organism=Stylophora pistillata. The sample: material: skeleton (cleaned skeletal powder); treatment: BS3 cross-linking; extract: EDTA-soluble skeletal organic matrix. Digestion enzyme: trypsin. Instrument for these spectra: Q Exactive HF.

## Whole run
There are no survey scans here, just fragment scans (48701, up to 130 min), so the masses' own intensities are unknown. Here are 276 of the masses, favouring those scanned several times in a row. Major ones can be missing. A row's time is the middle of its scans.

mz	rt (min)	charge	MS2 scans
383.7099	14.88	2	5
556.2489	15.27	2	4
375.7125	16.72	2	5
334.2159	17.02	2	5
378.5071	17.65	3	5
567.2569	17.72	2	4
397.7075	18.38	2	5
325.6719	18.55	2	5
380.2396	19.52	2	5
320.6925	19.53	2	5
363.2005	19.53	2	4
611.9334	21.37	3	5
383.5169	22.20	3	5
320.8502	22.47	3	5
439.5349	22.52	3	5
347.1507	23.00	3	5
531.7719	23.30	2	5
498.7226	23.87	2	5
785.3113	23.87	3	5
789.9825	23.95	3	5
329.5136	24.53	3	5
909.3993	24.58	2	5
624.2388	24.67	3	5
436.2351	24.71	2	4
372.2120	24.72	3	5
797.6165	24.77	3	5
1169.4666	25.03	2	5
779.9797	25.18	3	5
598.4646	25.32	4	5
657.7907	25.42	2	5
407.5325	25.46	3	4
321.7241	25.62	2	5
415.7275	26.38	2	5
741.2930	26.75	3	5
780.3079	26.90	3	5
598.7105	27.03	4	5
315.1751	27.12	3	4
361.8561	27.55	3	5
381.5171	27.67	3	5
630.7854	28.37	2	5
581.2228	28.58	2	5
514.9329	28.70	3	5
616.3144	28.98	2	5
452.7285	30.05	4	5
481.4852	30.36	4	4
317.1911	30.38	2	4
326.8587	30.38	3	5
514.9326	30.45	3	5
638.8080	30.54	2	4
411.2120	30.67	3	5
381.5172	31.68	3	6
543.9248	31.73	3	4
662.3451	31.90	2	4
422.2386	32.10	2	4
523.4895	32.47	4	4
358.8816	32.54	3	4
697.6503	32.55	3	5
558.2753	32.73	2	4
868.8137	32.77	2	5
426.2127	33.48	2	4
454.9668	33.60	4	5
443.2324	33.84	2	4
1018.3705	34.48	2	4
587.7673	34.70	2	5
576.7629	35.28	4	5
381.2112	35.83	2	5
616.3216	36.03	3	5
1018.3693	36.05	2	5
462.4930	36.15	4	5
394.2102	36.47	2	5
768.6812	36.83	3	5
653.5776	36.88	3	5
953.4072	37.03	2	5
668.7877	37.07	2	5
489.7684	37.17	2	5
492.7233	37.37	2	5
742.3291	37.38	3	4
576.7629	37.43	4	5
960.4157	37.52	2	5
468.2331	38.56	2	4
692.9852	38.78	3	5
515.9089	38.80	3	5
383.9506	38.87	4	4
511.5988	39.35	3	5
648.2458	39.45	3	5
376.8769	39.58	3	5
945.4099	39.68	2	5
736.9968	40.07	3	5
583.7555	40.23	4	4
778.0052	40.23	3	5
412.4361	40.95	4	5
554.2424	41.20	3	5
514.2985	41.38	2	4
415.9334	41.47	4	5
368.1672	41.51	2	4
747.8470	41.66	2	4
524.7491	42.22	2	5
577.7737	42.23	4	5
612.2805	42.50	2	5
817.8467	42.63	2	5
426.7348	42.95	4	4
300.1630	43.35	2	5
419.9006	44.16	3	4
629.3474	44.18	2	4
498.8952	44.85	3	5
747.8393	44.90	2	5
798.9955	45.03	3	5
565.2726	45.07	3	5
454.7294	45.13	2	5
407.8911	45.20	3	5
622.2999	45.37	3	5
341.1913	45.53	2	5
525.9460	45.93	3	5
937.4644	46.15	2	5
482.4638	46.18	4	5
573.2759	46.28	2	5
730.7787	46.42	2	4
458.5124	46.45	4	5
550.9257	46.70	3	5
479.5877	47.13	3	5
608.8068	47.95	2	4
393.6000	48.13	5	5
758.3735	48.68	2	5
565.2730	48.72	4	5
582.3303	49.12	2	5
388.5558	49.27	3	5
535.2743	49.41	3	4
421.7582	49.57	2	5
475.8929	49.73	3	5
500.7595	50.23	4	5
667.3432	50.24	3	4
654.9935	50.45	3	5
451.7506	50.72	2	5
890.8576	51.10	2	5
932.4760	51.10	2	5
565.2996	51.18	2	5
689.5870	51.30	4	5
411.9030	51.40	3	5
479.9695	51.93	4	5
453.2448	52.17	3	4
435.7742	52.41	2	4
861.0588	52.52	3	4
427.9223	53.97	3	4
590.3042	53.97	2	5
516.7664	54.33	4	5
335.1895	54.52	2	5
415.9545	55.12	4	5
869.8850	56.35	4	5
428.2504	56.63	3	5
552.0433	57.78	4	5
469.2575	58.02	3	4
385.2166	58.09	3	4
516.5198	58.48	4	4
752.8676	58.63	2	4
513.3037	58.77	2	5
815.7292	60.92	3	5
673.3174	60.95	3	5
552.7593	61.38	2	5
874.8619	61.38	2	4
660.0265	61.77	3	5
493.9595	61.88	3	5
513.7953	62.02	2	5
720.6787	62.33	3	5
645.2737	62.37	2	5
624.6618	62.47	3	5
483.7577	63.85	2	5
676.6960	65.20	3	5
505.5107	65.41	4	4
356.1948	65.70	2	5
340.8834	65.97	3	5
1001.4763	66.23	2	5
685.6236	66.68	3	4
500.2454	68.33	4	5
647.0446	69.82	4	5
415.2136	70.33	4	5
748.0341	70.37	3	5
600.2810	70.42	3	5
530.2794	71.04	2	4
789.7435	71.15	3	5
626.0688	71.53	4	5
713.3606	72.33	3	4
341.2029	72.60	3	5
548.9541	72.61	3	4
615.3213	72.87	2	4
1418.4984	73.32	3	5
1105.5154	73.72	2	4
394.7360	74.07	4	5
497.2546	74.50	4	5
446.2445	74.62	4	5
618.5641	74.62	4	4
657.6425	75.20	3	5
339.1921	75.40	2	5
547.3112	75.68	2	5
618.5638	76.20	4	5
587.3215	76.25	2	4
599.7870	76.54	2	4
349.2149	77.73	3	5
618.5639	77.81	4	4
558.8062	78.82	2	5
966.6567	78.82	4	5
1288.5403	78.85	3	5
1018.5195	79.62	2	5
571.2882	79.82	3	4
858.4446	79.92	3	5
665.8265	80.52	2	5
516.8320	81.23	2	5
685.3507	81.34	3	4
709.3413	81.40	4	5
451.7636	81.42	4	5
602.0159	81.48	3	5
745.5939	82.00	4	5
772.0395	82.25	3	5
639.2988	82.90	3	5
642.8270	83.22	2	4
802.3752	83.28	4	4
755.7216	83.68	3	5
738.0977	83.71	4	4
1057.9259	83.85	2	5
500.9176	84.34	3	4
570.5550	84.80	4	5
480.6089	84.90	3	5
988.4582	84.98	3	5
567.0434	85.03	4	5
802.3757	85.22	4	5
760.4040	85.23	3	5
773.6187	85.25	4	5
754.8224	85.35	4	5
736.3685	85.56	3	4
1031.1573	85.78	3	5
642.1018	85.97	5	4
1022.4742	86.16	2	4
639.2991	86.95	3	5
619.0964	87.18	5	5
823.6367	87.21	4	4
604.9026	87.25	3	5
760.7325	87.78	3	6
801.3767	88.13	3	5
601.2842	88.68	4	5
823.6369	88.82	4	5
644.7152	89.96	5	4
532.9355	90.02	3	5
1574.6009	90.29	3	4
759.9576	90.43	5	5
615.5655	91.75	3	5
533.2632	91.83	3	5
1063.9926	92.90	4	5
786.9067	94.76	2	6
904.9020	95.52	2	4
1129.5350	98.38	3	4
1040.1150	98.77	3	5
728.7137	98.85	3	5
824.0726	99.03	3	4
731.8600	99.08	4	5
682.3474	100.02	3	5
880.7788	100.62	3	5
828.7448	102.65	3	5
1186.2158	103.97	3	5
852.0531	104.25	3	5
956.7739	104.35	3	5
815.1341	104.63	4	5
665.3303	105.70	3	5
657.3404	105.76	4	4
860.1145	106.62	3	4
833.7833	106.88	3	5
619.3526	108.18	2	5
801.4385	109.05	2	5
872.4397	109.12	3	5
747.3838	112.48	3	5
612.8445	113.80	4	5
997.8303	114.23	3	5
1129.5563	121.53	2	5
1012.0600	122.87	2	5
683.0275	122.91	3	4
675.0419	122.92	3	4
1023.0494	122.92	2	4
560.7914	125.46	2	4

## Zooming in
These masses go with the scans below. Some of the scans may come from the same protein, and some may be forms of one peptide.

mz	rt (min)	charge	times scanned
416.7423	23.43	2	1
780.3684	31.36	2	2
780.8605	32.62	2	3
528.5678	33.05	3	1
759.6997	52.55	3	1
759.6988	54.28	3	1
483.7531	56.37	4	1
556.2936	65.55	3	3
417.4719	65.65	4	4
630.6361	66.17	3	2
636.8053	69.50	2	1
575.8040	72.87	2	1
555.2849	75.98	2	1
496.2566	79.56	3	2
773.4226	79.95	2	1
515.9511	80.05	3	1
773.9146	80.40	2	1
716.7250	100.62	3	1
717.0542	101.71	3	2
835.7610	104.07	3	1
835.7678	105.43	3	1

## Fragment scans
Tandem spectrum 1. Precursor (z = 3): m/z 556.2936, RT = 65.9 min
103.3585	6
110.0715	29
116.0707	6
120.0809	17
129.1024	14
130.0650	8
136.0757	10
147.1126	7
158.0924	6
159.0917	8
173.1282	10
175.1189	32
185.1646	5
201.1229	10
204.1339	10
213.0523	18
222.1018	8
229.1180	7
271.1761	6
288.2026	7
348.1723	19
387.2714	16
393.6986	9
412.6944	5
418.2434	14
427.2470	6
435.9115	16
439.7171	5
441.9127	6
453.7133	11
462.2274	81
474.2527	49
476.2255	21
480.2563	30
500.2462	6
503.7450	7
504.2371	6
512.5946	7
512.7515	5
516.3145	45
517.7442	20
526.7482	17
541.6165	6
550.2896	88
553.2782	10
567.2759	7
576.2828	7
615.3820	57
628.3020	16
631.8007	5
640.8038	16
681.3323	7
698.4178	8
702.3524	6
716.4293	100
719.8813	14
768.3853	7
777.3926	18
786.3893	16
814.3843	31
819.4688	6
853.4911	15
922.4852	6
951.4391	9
Matched peaks: y1 = 175.1189, y2 = 288.2026, y3 = 387.2714, y4 = 516.3145, y5 = 615.3820, y6 = 716.4293, y7 = 853.4911, y7^2 = 427.2470, y10^3 = 441.9127, y11^2 = 719.8813, y11^3 = 480.2563, y12^2 = 777.3926, b2 = 229.1180, b4 = 500.2462, b5 = 628.3020, b6 = 814.3843, b7 = 951.4391, b7^2 = 476.2255, b8^2 = 526.7482, b9^2 = 576.2828, b10^2 = 640.8038, y1-NH3 = 158.0924, y2-NH3 = 271.1761, y6-H2O = 698.4178, y7-H2O^2 = 418.2434, y12-H2O^2 = 768.3853, b8-H2O^2 = 517.7442, b9-H2O^2 = 567.2759, b10-H2O^2 = 631.8007, b11-H2O^2 = 681.3323, a2 = 201.1229, a6 = 786.3893, prec-H2O^3 = 550.2896, imm. H = 110.0715, imm. W = 159.0917
Peptide call: LDDRQWHTVEVIR (near certain)
Protein: Protocadherin Fat 4 (FAT4, A0A2B4T2G2)

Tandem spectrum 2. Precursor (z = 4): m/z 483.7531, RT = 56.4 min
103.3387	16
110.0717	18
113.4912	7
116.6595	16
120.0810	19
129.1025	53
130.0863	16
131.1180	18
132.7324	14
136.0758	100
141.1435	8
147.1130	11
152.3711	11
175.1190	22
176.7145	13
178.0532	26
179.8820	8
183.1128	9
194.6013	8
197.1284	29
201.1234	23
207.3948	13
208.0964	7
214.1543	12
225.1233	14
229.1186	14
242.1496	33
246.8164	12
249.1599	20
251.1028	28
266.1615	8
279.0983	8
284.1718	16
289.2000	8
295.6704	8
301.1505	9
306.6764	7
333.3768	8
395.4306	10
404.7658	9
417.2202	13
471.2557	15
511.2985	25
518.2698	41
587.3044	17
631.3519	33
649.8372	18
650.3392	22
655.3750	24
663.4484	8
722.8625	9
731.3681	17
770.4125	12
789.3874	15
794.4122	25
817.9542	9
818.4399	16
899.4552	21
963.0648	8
Matched peaks: y1 = 147.1130, y2 = 284.1718, y5 = 511.2985, y6^2 = 306.6764, y8 = 770.4125, y9 = 899.4552, y13^2 = 649.8372, y14^2 = 731.3681, b2 = 242.1496, y1-H2O = 129.1025, y1-NH3 = 130.0863, y2-H2O = 266.1615, y14-NH3^2 = 722.8625, b2-NH3 = 225.1233, a2 = 214.1543, internal-DGK = 301.1505, imm. H = 110.0717, imm. Y = 136.0758, y13^2+i = 650.3392
Peptide call: LQIDYDGKVEGTTGGIHK at M+1 (near certain)
Protein: Protocadherin Fat 4 (FAT4, A0A2B4T2G2)

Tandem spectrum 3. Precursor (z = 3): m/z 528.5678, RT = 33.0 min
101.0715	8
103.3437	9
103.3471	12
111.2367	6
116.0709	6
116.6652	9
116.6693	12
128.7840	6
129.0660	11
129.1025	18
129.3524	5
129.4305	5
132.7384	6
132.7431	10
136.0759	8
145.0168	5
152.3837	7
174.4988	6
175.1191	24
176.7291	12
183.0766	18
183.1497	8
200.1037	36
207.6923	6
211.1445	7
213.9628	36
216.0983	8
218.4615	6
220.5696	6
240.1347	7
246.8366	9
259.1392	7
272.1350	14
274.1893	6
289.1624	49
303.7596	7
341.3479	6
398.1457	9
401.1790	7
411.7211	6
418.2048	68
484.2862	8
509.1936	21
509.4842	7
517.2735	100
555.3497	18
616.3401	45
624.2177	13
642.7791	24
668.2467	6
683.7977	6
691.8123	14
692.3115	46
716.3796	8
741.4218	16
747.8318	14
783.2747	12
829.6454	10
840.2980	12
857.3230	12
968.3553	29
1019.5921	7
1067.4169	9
Matched peaks: y1 = 175.1191, y2 = 289.1624, y3 = 418.2048, y4 = 517.2735, y4^2 = 259.1392, y5 = 616.3401, b2 = 200.1037, b6 = 668.2467, b7 = 783.2747, b8 = 840.2980, b9 = 968.3553, b10 = 1067.4169, y2-NH3 = 272.1350, y3-NH3 = 401.1790, y12-H2O^2 = 683.7977, y13-H2O^2 = 747.8318, b2-NH3 = 183.0766, imm. Q = 101.0715
Peptide call: AQVTEDDGQVVENR and an aluminium ion in place of three protons (+23.958 Da), position not fixed by the fragments (very likely)
Protein: Protocadherin Fat 4 (FAT4, A0A2B4T2G2)

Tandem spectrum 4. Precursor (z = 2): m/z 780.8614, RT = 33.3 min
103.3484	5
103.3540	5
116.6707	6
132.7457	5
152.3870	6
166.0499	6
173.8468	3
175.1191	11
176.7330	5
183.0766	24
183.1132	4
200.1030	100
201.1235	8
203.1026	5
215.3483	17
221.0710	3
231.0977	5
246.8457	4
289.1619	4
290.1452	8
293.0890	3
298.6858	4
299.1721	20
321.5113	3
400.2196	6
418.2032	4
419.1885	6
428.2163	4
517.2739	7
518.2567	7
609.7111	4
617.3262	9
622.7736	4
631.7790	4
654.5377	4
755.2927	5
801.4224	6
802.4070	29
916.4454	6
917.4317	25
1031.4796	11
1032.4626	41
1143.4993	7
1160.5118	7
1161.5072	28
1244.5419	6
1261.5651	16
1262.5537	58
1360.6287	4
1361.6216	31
Matched peaks: y1 = 175.1191, y2 = 290.1452, y3 = 419.1885, y4 = 518.2567, y5 = 617.3262, y7 = 802.4070, y8 = 917.4317, y9 = 1032.4626, y10 = 1161.5072, y11 = 1262.5537, y11^2 = 631.7790, y12 = 1361.6216, b2 = 200.1030, b3 = 299.1721, b4 = 400.2196, y10-H2O = 1143.4993, y11-H2O = 1244.5419, y11-H2O^2 = 622.7736, b2-NH3 = 183.0766, internal-VT-H2O = 183.1132, internal-VT = 201.1235, internal-TE-CO = 203.1026, internal-TE = 231.0977
Peptide call: AQVTEDDGQVVEN[Deamidated]R (very likely)
Protein: Protocadherin Fat 4 (FAT4, A0A2B4T2G2)

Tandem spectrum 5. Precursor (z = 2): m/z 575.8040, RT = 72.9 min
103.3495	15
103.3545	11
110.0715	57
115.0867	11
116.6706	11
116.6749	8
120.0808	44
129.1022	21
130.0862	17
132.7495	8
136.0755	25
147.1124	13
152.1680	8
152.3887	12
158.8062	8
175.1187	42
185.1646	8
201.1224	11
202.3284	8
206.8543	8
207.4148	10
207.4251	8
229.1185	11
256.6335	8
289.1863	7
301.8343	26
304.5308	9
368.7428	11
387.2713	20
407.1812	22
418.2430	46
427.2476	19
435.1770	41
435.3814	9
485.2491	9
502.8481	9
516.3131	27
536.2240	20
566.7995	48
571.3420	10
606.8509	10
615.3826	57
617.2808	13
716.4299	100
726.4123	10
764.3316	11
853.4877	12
Against scan 1, this peptide measures about 516.27 Da lighter. Shared peaks include scan 1's y1, y3, y4, y5, y6, y7 and y7^2. Moved by the same mass: that scan's b7 to 435.1770 (b3 here).
Matched peaks: y1 = 175.1187, y3 = 387.2713, y4 = 516.3131, y5 = 615.3826, y6 = 716.4299, y7 = 853.4877, y7^2 = 427.2476, b3 = 435.1770, b4 = 536.2240, b6 = 764.3316, y7-H2O^2 = 418.2430, b5-H2O = 617.2808, a3 = 407.1812, prec-H2O^2 = 566.7995, internal-TV = 201.1224, internal-VE = 229.1185, imm. H = 110.0715
Peptide call: [Gln->pyro-Glu]-QWHTVEVIR (near certain)
Protein: Protocadherin Fat 4 (FAT4, A0A2B4T2G2)

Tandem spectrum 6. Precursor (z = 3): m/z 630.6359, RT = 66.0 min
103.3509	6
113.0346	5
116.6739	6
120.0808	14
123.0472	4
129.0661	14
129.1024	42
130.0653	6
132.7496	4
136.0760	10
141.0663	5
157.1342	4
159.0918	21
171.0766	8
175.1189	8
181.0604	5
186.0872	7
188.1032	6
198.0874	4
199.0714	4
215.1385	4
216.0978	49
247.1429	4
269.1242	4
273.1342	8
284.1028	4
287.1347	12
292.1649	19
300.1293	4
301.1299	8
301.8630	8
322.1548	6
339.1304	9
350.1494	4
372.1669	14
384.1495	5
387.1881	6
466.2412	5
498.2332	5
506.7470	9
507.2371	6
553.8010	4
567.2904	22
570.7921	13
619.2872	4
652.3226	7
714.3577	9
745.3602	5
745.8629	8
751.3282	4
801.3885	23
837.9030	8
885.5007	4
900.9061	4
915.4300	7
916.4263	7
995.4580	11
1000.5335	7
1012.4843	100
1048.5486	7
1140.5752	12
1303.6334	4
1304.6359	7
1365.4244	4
Matched peaks: y1 = 175.1189, y3 = 466.2412, y4 = 567.2904, y5 = 714.3577, y6 = 801.3885, y7 = 915.4300, y8 = 1012.4843, y8^2 = 506.7470, y9 = 1140.5752, y9^2 = 570.7921, y10 = 1303.6334, y10^2 = 652.3226, y11^2 = 745.3602, y13^2 = 837.9030, b2 = 216.0978, b3 = 287.1347, y8-NH3 = 995.4580, y8-NH3^2 = 498.2332, b2-H2O = 198.0874, b2-NH3 = 199.0714, b3-H2O = 269.1242, b4-NH3 = 384.1495, a2 = 188.1032, internal-NA = 186.0872, internal-NW-CO = 273.1342, internal-YK = 292.1649, internal-NAN = 300.1293, internal-NW = 301.1299, internal-WY-CO = 322.1548, internal-WY = 350.1494, internal-ANW = 372.1669, imm. F = 120.0808, imm. Y = 136.0760, imm. W = 159.0918, y11^2+i = 745.8629, y7+i = 916.4263
Peptide call: TNANWYKPNSFTQYR (near certain)
Protein: Protocadherin Fat 4 (FAT4, A0A2B4T2G2)

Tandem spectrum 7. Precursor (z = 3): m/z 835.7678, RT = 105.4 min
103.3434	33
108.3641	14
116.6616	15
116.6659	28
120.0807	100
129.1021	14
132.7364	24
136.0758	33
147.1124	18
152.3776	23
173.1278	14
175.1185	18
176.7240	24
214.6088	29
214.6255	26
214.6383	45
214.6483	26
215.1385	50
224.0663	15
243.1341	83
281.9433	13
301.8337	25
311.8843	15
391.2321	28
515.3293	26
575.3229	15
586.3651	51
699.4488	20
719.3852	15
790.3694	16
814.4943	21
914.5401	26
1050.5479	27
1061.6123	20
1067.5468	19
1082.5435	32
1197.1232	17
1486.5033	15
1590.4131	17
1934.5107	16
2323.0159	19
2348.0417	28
Matched peaks: y1 = 175.1185, y4 = 515.3293, y5 = 586.3651, y6 = 699.4488, y8 = 914.5401, y9 = 1061.6123, b2 = 243.1341, a2 = 215.1385, internal-VPPP = 391.2321, imm. F = 120.0807
Peptide call: ELVPPPVSM[Oxidation]SNEFFTNIALQVR at M+1 (likely); ELVP[Oxidation]PPVSMSNEFFTNIALQVR at M+1 (long shot); ELVPP[Oxidation]PVSMSNEFFTNIALQVR at M+1 (long shot); ELVPPP[Oxidation]VSMSNEFFTNIALQVR at M+1 (long shot)
Protein: Protocadherin Fat 4 (FAT4, A0A2B4T2G2)

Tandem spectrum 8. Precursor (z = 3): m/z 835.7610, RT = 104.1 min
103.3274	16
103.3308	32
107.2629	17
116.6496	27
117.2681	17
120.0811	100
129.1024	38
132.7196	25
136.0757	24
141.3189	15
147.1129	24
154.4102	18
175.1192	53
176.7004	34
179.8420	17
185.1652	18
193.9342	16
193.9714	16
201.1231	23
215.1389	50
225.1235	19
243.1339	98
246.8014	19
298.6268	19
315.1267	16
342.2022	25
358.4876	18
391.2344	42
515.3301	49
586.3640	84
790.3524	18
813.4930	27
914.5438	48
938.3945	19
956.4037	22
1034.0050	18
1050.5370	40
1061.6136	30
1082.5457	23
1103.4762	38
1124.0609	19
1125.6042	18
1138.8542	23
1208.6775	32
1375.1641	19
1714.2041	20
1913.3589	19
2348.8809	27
Matched peaks: y1 = 175.1192, y4 = 515.3301, y5 = 586.3640, y7 = 813.4930, y8 = 914.5438, y9 = 1061.6136, y10 = 1208.6775, y18^2 = 1034.0050, y19^2 = 1082.5457, b2 = 243.1339, b3 = 342.2022, y19-CH4SO^2 = 1050.5370, b2-H2O = 225.1235, a2 = 215.1389, internal-VPPP = 391.2344, imm. F = 120.0811
Peptide call: ELVPPPVSM[Oxidation]SN[Deamidated]EFFTNIALQVR (very likely)
Protein: Protocadherin Fat 4 (FAT4, A0A2B4T2G2)

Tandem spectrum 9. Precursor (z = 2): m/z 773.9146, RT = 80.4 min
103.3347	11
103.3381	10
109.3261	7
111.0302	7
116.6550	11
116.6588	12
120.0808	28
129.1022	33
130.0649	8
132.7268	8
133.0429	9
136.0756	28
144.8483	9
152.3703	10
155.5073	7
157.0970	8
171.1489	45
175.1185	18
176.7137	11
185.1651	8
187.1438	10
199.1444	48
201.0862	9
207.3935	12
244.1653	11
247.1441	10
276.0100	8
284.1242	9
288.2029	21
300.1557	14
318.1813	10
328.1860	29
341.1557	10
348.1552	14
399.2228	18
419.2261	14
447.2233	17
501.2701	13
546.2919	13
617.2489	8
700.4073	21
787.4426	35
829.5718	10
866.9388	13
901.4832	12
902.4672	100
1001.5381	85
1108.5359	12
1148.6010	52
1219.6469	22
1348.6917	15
Matched peaks: y1 = 175.1185, y2 = 288.2029, y7 = 700.4073, y8 = 787.4426, y9 = 902.4672, y10 = 1001.5381, y10^2 = 501.2701, y11 = 1148.6010, y12 = 1219.6469, y13 = 1348.6917, b2 = 199.1444, b3 = 328.1860, b4 = 399.2228, b5 = 546.2919, a2 = 171.1489, internal-EA = 201.0862, internal-FV = 247.1441, internal-VEA = 300.1557, internal-AFV = 318.1813, internal-EAF = 348.1552, internal-VEAF = 447.2233, imm. F = 120.0808
Peptide call: VVEAFVN[Deamidated]SGGNAILR (near certain)
Protein: Protocadherin Fat 4 (FAT4, A0A2B4T2G2)

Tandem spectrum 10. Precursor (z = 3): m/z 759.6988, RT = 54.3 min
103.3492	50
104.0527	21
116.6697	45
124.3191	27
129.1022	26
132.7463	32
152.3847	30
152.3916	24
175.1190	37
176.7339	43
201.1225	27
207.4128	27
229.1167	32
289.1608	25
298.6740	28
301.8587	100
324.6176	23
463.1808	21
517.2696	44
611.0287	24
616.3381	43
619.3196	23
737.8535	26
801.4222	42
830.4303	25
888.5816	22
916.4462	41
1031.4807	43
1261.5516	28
Matched peaks: y1 = 175.1190, y2 = 289.1608, y4 = 517.2696, y5 = 616.3381, y7 = 801.4222, y9 = 1031.4807, y11 = 1261.5516, b2 = 229.1167, b8 = 916.4462, a2 = 201.1225
Peptide call: IDLC[Carbamidomethyl]SKAQVTEDDGQVVENR at M+1 (very likely)
Protein: Protocadherin Fat 4 (FAT4, A0A2B4T2G2)

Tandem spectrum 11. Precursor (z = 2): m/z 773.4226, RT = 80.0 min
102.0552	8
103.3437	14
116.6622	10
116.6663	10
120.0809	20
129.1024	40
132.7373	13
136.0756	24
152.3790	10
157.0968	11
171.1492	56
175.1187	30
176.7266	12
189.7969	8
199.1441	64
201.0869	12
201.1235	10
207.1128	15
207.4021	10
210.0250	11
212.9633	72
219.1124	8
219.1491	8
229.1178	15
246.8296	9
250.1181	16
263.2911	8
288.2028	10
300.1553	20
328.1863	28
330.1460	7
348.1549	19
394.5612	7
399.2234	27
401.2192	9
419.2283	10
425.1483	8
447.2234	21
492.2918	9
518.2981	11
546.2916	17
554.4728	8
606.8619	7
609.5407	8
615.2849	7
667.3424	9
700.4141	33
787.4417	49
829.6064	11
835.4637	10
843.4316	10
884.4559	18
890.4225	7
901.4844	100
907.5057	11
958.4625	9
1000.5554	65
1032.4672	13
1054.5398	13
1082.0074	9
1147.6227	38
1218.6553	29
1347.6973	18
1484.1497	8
Relative to scan 9, this peptide measures about 0.98 Da lighter. Recurring here: scan 9's b2, b3, b4, b5, y1, y2, y7 and y8. Shifted by that mass: scan 9's y9 to 901.4844, y10 to 1000.5554, y11 to 1147.6227, y12 to 1218.6553, y13 to 1347.6973.
Matched peaks: y1 = 175.1187, y2 = 288.2028, y7 = 700.4141, y8 = 787.4417, y9 = 901.4844, y10 = 1000.5554, y11 = 1147.6227, y12 = 1218.6553, y13 = 1347.6973, b2 = 199.1441, b3 = 328.1863, b4 = 399.2234, b5 = 546.2916, y9-NH3 = 884.4559, a2 = 171.1492, a5 = 518.2981, internal-EA = 201.0869, internal-VE-CO = 201.1235, internal-AF = 219.1124, internal-VE = 229.1178, internal-VEA = 300.1553, internal-EAF-H2O = 330.1460, internal-EAF = 348.1549, internal-VEAF = 447.2234, imm. E = 102.0552, imm. F = 120.0809
Peptide call: VVEAFVNSGGNAILR (near certain)
Protein: Protocadherin Fat 4 (FAT4, A0A2B4T2G2)

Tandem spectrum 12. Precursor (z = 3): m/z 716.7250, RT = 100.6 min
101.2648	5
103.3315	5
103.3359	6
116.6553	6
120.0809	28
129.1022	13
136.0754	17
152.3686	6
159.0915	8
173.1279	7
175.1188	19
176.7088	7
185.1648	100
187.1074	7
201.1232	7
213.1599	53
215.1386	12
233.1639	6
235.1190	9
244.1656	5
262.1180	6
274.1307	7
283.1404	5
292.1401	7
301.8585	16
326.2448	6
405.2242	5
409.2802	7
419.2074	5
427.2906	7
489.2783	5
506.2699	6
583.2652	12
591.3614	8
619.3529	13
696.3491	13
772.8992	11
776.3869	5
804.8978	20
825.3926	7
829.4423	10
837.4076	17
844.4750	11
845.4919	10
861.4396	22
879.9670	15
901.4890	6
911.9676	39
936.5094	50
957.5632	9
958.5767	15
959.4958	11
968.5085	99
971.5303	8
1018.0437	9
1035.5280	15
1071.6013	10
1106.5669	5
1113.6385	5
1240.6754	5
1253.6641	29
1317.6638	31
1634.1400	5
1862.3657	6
Matched peaks: y1 = 175.1188, y4 = 583.2652, y5 = 696.3491, y6 = 825.3926, y8 = 1035.5280, y9 = 1106.5669, y11 = 1317.6638, y13^2 = 776.3869, y14^2 = 804.8978, y15^2 = 861.4396, y16^2 = 911.9676, y17^2 = 968.5085, y18^2 = 1018.0437, b2 = 213.1599, b3 = 326.2448, b4 = 427.2906, b11 = 1113.6385, y17-H2O^2 = 959.4958, b4-H2O = 409.2802, a2 = 185.1648, internal-LT = 215.1386, internal-PH = 235.1190, internal-PNA = 283.1404, internal-GPH = 292.1401, internal-LGPH = 405.2242, imm. Y = 136.0754
Peptide call: LVLTLGPHPNAPLELYMNR (near certain)
Protein: Protocadherin Fat 4 (FAT4, A0A2B4T2G2)

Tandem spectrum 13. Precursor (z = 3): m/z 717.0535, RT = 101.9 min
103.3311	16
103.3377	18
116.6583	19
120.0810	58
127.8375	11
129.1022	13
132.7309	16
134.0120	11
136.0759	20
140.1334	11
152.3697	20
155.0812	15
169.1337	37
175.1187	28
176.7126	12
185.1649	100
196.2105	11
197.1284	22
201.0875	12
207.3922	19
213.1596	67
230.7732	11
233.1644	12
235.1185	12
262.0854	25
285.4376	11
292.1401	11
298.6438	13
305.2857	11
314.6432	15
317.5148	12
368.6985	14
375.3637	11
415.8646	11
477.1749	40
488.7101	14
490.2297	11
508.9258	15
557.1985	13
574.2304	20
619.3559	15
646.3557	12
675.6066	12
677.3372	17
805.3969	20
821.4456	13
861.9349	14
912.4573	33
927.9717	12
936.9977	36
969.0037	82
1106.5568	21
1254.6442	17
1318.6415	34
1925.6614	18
Relative to scan 12, the neutral mass is about 0.99 Da heavier. The peaks in common include scan 12's b2, y1 and y9. Moved by the same mass, divided by the ion's charge: scan 12's y11 to 1318.6415, y14^2 to 805.3969, y15^2 to 861.9349, y16^2 to 912.4573, y17^2 to 969.0037.
Matched peaks: y1 = 175.1187, y4^2 = 292.1401, y9 = 1106.5568, y11 = 1318.6415, y14^2 = 805.3969, y15^2 = 861.9349, y16^2 = 912.4573, y17^2 = 969.0037, b2 = 213.1596, a2 = 185.1649, imm. Y = 136.0759
Peptide call: LVLTLGPHPN[Deamidated]APLELYMNR (likely); LVLTLGPHPNAPLELYMN[Deamidated]R (long shot)
Protein: Protocadherin Fat 4 (FAT4, A0A2B4T2G2)

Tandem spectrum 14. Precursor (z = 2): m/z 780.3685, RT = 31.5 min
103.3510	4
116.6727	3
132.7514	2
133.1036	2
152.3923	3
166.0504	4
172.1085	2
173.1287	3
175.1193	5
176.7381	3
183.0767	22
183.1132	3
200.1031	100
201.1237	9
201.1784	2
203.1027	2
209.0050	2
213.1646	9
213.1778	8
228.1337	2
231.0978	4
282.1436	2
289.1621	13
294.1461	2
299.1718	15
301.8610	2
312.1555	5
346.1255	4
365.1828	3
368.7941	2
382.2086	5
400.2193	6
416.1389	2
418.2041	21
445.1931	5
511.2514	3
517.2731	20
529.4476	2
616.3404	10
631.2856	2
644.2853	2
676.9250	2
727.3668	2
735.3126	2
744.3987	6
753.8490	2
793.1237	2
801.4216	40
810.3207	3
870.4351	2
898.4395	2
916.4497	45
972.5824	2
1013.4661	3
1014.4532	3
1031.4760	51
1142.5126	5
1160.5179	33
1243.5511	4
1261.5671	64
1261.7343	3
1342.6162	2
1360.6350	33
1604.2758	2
Relative to scan 4, the neutral mass is about 0.99 Da lighter. Recurring here: that scan's b2, b3, b4 and y1. Moved by the same mass: scan 4's y2 to 289.1621, y3 to 418.2041, y4 to 517.2731, y5 to 616.3404, y7 to 801.4216.
Matched peaks: y1 = 175.1193, y2 = 289.1621, y3 = 418.2041, y4 = 517.2731, y5 = 616.3404, y6 = 744.3987, y7 = 801.4216, y8 = 916.4497, y9 = 1031.4760, y10 = 1160.5179, y11 = 1261.5671, y11^2 = 631.2856, y12 = 1360.6350, b2 = 200.1031, b3 = 299.1718, b4 = 400.2193, b6 = 644.2853, y6-NH3 = 727.3668, y8-H2O = 898.4395, y9-H2O = 1013.4661, y9-NH3 = 1014.4532, y11-H2O = 1243.5511, y12-H2O = 1342.6162, b2-NH3 = 183.0767, b3-NH3 = 282.1436, b4-H2O = 382.2086, b5-H2O = 511.2514, a2 = 172.1085, internal-VT-CO = 173.1287, internal-VT-H2O = 183.1132, internal-VT = 201.1237, internal-TE-CO = 203.1027, internal-QV = 228.1337, internal-TE = 231.0978, internal-TED = 346.1255, internal-DDGQ = 416.1389, internal-VTED = 445.1931
Peptide call: AQVTEDDGQVVENR (near certain)
Protein: Protocadherin Fat 4 (FAT4, A0A2B4T2G2)

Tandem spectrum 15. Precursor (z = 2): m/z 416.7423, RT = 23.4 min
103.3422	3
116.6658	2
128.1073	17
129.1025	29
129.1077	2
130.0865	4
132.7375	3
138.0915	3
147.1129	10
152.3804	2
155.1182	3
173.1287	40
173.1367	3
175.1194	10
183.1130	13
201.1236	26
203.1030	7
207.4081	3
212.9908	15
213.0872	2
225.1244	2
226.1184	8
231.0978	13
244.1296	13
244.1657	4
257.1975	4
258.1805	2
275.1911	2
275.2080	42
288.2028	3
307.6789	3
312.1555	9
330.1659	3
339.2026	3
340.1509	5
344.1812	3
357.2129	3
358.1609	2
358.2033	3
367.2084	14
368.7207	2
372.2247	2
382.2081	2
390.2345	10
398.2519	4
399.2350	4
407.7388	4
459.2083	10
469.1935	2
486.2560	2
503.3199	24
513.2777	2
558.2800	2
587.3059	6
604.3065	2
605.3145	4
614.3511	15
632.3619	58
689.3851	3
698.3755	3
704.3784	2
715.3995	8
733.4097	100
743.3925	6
Matched peaks: -
Peptide call: no reliable match

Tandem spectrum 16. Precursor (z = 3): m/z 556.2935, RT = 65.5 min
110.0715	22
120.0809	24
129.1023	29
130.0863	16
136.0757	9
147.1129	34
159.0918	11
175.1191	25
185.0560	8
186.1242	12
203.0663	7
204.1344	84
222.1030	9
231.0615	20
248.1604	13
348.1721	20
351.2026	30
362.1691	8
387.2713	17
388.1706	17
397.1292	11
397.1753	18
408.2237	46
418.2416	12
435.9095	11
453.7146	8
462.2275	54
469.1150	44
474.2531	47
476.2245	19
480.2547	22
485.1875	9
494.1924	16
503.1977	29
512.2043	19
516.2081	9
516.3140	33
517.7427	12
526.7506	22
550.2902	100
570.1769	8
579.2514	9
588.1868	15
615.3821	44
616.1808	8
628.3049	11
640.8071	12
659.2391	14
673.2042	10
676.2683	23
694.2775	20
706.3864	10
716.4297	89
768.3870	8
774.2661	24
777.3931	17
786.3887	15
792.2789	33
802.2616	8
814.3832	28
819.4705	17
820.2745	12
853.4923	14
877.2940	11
Same precursor as scan 1 and at about the same time. Recurring here: that scan's y1, y3, y4, y5, y6, y7, y11^3 and y12^2.
Matched peaks: y1 = 175.1191, y3 = 387.2713, y4 = 516.3140, y5 = 615.3821, y6 = 716.4297, y7 = 853.4923, y11^3 = 480.2547, y12^2 = 777.3931, b5 = 628.3049, b6 = 814.3832, b7^2 = 476.2245, b8^2 = 526.7506, b10^2 = 640.8071, y7-H2O^2 = 418.2416, y12-H2O^2 = 768.3870, b8-H2O^2 = 517.7427, a6 = 786.3887, prec-H2O^3 = 550.2902, imm. H = 110.0715, imm. W = 159.0918
Peptide call: LDDRQWHTVEVIR (near certain)
Protein: Protocadherin Fat 4 (FAT4, A0A2B4T2G2)

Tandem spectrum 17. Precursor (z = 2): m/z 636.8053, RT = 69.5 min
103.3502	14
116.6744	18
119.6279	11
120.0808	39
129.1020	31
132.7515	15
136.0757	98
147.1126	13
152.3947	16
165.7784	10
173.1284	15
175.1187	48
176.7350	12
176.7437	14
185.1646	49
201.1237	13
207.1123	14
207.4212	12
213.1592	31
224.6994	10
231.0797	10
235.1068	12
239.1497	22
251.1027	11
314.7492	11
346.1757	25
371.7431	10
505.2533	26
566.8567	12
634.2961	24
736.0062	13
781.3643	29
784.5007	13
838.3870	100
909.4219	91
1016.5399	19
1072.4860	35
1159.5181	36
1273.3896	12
Matched peaks: y1 = 175.1187, y4 = 505.2533, y5 = 634.2961, y6 = 781.3643, y7 = 838.3870, y8 = 909.4219, y9 = 1072.4860, y10 = 1159.5181, b2 = 201.1237, b3-H2O = 346.1757, a2 = 173.1284, internal-YA-CO = 207.1123, internal-YA = 235.1068, internal-SY = 251.1027, imm. F = 120.0808, imm. Y = 136.0757
Peptide call: ISYAGFQ[Deamidated]GC[Carbamidomethyl]IR (near certain)
Protein: Protocadherin Fat 4 (FAT4, A0A2B4T2G2)

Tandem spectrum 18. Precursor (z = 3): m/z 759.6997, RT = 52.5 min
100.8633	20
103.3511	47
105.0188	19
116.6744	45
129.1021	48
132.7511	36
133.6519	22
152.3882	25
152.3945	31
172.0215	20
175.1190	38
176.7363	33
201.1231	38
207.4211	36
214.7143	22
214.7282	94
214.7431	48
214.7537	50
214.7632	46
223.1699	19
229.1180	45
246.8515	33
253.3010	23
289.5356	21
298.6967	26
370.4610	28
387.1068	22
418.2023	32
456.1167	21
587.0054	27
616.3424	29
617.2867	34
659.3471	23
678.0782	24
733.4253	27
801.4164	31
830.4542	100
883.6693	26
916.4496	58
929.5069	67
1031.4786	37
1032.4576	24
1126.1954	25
Matched peaks: y1 = 175.1190, y3 = 418.2023, y5 = 616.3424, y7 = 801.4164, y9 = 1031.4786, b2 = 229.1180, b8 = 916.4496, a2 = 201.1231
Peptide call: IDLC[Carbamidomethyl]SKAQVTEDDGQVVENR at M+1 (very likely)
Protein: Protocadherin Fat 4 (FAT4, A0A2B4T2G2)

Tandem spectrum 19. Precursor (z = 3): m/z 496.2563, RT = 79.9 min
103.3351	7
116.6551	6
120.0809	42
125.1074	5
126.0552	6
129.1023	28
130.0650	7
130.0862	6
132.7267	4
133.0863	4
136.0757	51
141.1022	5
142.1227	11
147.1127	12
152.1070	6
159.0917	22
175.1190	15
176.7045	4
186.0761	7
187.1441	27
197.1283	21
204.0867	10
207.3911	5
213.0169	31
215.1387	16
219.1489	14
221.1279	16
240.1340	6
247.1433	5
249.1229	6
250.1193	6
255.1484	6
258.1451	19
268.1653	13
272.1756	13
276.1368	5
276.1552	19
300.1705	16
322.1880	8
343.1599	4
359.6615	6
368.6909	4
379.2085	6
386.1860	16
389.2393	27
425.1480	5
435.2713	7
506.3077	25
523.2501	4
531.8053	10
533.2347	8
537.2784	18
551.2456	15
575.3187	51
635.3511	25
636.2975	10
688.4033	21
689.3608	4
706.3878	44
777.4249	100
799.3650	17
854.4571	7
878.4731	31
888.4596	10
Matched peaks: y1 = 147.1127, y2 = 276.1552, y3 = 389.2393, y4 = 575.3187, y5 = 688.4033, b2 = 249.1229, b6 = 636.2975, b7 = 799.3650, y1-H2O = 129.1023, y1-NH3 = 130.0862, y2-H2O = 258.1451, a2 = 221.1279, imm. F = 120.0809, imm. Y = 136.0757, imm. W = 159.0917
Peptide call: TFKGN[Deamidated]SYLWLEK (very likely)
Protein: Protocadherin Fat 4 (FAT4, A0A2B4T2G2)

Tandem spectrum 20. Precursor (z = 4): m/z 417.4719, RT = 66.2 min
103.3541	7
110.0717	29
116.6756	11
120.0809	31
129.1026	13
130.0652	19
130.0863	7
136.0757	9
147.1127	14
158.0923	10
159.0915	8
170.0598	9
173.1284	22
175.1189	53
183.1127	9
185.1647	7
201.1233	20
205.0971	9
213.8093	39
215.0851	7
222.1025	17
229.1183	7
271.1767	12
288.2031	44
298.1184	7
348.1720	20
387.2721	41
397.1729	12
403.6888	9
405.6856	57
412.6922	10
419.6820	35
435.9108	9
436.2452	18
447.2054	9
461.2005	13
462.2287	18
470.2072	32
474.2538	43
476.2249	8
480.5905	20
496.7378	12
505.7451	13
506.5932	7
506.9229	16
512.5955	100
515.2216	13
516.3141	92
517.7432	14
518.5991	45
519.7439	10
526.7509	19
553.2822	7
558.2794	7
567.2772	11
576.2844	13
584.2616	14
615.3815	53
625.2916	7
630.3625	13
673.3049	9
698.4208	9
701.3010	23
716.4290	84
The same neutral mass as scan 16, at another charge. Shared peaks include scan 16's b7^2, b8^2, y1, y3, y4, y5 and y6.
Matched peaks: y1 = 175.1189, y2 = 288.2031, y3 = 387.2721, y4 = 516.3141, y5 = 615.3815, y6 = 716.4290, y12^3 = 518.5991, b2 = 229.1183, b7^2 = 476.2249, b8^2 = 526.7509, b9^2 = 576.2844, y1-NH3 = 158.0923, y2-NH3 = 271.1767, y6-H2O = 698.4208, b8-H2O^2 = 517.7432, b9-H2O^2 = 567.2772, a2 = 201.1233, internal-DDRQ = 515.2216, imm. H = 110.0717, imm. W = 159.0915
Peptide call: LDDRQWHTVEVIR (near certain)
Protein: Protocadherin Fat 4 (FAT4, A0A2B4T2G2)

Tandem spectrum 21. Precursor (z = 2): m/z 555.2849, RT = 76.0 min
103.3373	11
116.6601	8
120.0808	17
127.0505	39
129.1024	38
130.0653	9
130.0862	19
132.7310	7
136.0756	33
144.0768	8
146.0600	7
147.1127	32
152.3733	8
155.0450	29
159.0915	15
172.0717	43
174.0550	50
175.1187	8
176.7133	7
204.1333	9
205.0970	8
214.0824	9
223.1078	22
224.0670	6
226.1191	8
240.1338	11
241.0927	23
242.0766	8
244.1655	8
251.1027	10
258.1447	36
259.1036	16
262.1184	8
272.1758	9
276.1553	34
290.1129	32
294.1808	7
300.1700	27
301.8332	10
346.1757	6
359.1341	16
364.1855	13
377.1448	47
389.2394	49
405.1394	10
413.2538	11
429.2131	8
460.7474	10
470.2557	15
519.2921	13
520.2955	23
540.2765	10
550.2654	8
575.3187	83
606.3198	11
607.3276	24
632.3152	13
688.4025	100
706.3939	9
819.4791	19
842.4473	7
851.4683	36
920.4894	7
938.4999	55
Compared with scan 19, this peptide measures about 377.19 Da lighter. Recurring here: that scan's y1, y2, y3, y4 and y5. Moved by the same mass: that scan's b6 to 259.1036 (b3 here).
Matched peaks: y1 = 147.1127, y2 = 276.1553, y3 = 389.2394, y4 = 575.3187, y5 = 688.4025, y6 = 851.4683, y7 = 938.4999, b2 = 172.0717, b3 = 259.1036, y1-H2O = 129.1024, y1-NH3 = 130.0862, y2-H2O = 258.1447, y7-H2O = 920.4894, y7-H2O^2 = 460.7474, b2-NH3 = 155.0450, b3-H2O = 241.0927, b3-NH3 = 242.0766, b4-NH3 = 405.1394, a2 = 144.0768, internal-SY-CO = 223.1078, internal-SY = 251.1027, internal-LW-CO = 272.1758, internal-LW = 300.1700, internal-SYL-H2O = 346.1757, internal-SYL = 364.1855, internal-LWL = 413.2538, internal-WLE = 429.2131, internal-SYLW = 550.2654, imm. Y = 136.0756, imm. W = 159.0915
Peptide call: GNSYLWLEK (near certain)
Protein: Protocadherin Fat 4 (FAT4, A0A2B4T2G2)

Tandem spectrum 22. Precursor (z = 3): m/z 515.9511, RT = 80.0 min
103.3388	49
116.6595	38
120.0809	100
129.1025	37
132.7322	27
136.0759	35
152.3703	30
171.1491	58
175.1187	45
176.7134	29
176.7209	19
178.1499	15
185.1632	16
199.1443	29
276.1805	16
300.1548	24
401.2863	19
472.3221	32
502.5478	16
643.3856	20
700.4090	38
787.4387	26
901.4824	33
The same neutral mass as scan 11, at another charge and at about the same time. Recurring here: scan 11's b2, y1, y7, y8 and y9.
Matched peaks: y1 = 175.1187, y3 = 401.2863, y4 = 472.3221, y6 = 643.3856, y7 = 700.4090, y8 = 787.4387, y9 = 901.4824, b2 = 199.1443, a2 = 171.1491, internal-VEA = 300.1548, imm. F = 120.0809
Peptide call: VVEAFVNSGGNAILR (near certain)
Protein: Protocadherin Fat 4 (FAT4, A0A2B4T2G2)

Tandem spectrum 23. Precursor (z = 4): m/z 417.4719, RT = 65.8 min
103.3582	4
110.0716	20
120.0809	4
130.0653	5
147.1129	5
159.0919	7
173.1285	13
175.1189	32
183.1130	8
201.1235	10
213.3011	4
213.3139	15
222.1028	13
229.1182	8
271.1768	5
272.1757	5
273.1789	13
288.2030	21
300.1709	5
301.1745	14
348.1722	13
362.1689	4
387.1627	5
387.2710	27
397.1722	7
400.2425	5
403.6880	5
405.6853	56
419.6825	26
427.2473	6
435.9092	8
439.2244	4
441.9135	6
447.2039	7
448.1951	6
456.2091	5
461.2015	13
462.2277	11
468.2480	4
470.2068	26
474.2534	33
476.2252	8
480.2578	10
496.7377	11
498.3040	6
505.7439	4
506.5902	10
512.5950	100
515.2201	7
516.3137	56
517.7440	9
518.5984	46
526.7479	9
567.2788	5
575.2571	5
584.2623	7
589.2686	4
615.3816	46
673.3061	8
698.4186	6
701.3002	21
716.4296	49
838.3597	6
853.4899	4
The same precursor as scan 20 and at about the same time. The peaks in common include that scan's b8^2, y1, y2, y3, y4, y5, y6 and y12^3.
Matched peaks: y1 = 175.1189, y2 = 288.2030, y3 = 387.2710, y4 = 516.3137, y5 = 615.3816, y6 = 716.4296, y7 = 853.4899, y7^2 = 427.2473, y10^3 = 441.9135, y11^3 = 480.2578, y12^3 = 518.5984, b2 = 229.1182, b7^2 = 476.2252, b8^2 = 526.7479, y2-NH3 = 271.1768, y4-H2O = 498.3040, y6-H2O = 698.4186, b8-H2O^2 = 517.7440, b9-H2O^2 = 567.2788, a2 = 201.1235, internal-DDR = 387.1627, internal-DDRQ = 515.2201, imm. H = 110.0716, imm. W = 159.0919
Peptide call: LDDRQWHTVEVIR (near certain)
Protein: Protocadherin Fat 4 (FAT4, A0A2B4T2G2)

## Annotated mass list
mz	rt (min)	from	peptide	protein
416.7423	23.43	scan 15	no label	-
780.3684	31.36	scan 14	AQVTEDDGQVVENR	FAT4
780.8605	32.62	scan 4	AQVTEDDGQVVEN[Deamidated]R	FAT4
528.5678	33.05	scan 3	AQVTEDDGQVVENR with an aluminium ion in place of three protons (+23.958 Da); the site is not settled	FAT4
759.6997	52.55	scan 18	IDLC[Carbamidomethyl]SKAQVTEDDGQVVENR at M+1	FAT4
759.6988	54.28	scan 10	IDLC[Carbamidomethyl]SKAQVTEDDGQVVENR at M+1	FAT4
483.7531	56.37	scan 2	LQIDYDGKVEGTTGGIHK at M+1	FAT4
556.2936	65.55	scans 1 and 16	LDDRQWHTVEVIR	FAT4
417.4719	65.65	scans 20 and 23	LDDRQWHTVEVIR	FAT4
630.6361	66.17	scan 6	TNANWYKPNSFTQYR	FAT4
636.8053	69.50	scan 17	ISYAGFQ[Deamidated]GC[Carbamidomethyl]IR	FAT4
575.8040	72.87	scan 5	[Gln->pyro-Glu]-QWHTVEVIR	FAT4
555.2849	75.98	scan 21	GNSYLWLEK	FAT4
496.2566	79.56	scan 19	TFKGN[Deamidated]SYLWLEK	FAT4
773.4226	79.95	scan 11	VVEAFVNSGGNAILR	FAT4
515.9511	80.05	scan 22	VVEAFVNSGGNAILR	FAT4
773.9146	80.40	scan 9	VVEAFVN[Deamidated]SGGNAILR	FAT4
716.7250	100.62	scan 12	LVLTLGPHPNAPLELYMNR	FAT4
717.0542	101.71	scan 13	LVLTLGPHPN[Deamidated]APLELYMNR (site uncertain)	FAT4
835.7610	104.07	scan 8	ELVPPPVSM[Oxidation]SN[Deamidated]EFFTNIALQVR	FAT4
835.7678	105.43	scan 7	ELVPPPVSM[Oxidation]SNEFFTNIALQVR at M+1 (site uncertain)	FAT4

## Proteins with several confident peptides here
- Scans 1, 2, 3, 4, 5, 6, 7, 8, 9, 10, 11, 12, 13, 14, 16, 17, 18, 19, 20, 21, 22 and 23: 12 peptides of Protocadherin Fat 4 (FAT4, A0A2B4T2G2). These scans cover residues 3586-3597, 3648-3666, 3670-3682, 3691-3710, 3746-3756, 3820-3834, 3844-3865, 3935-3952 and 3974-3988 of its 4500 residues.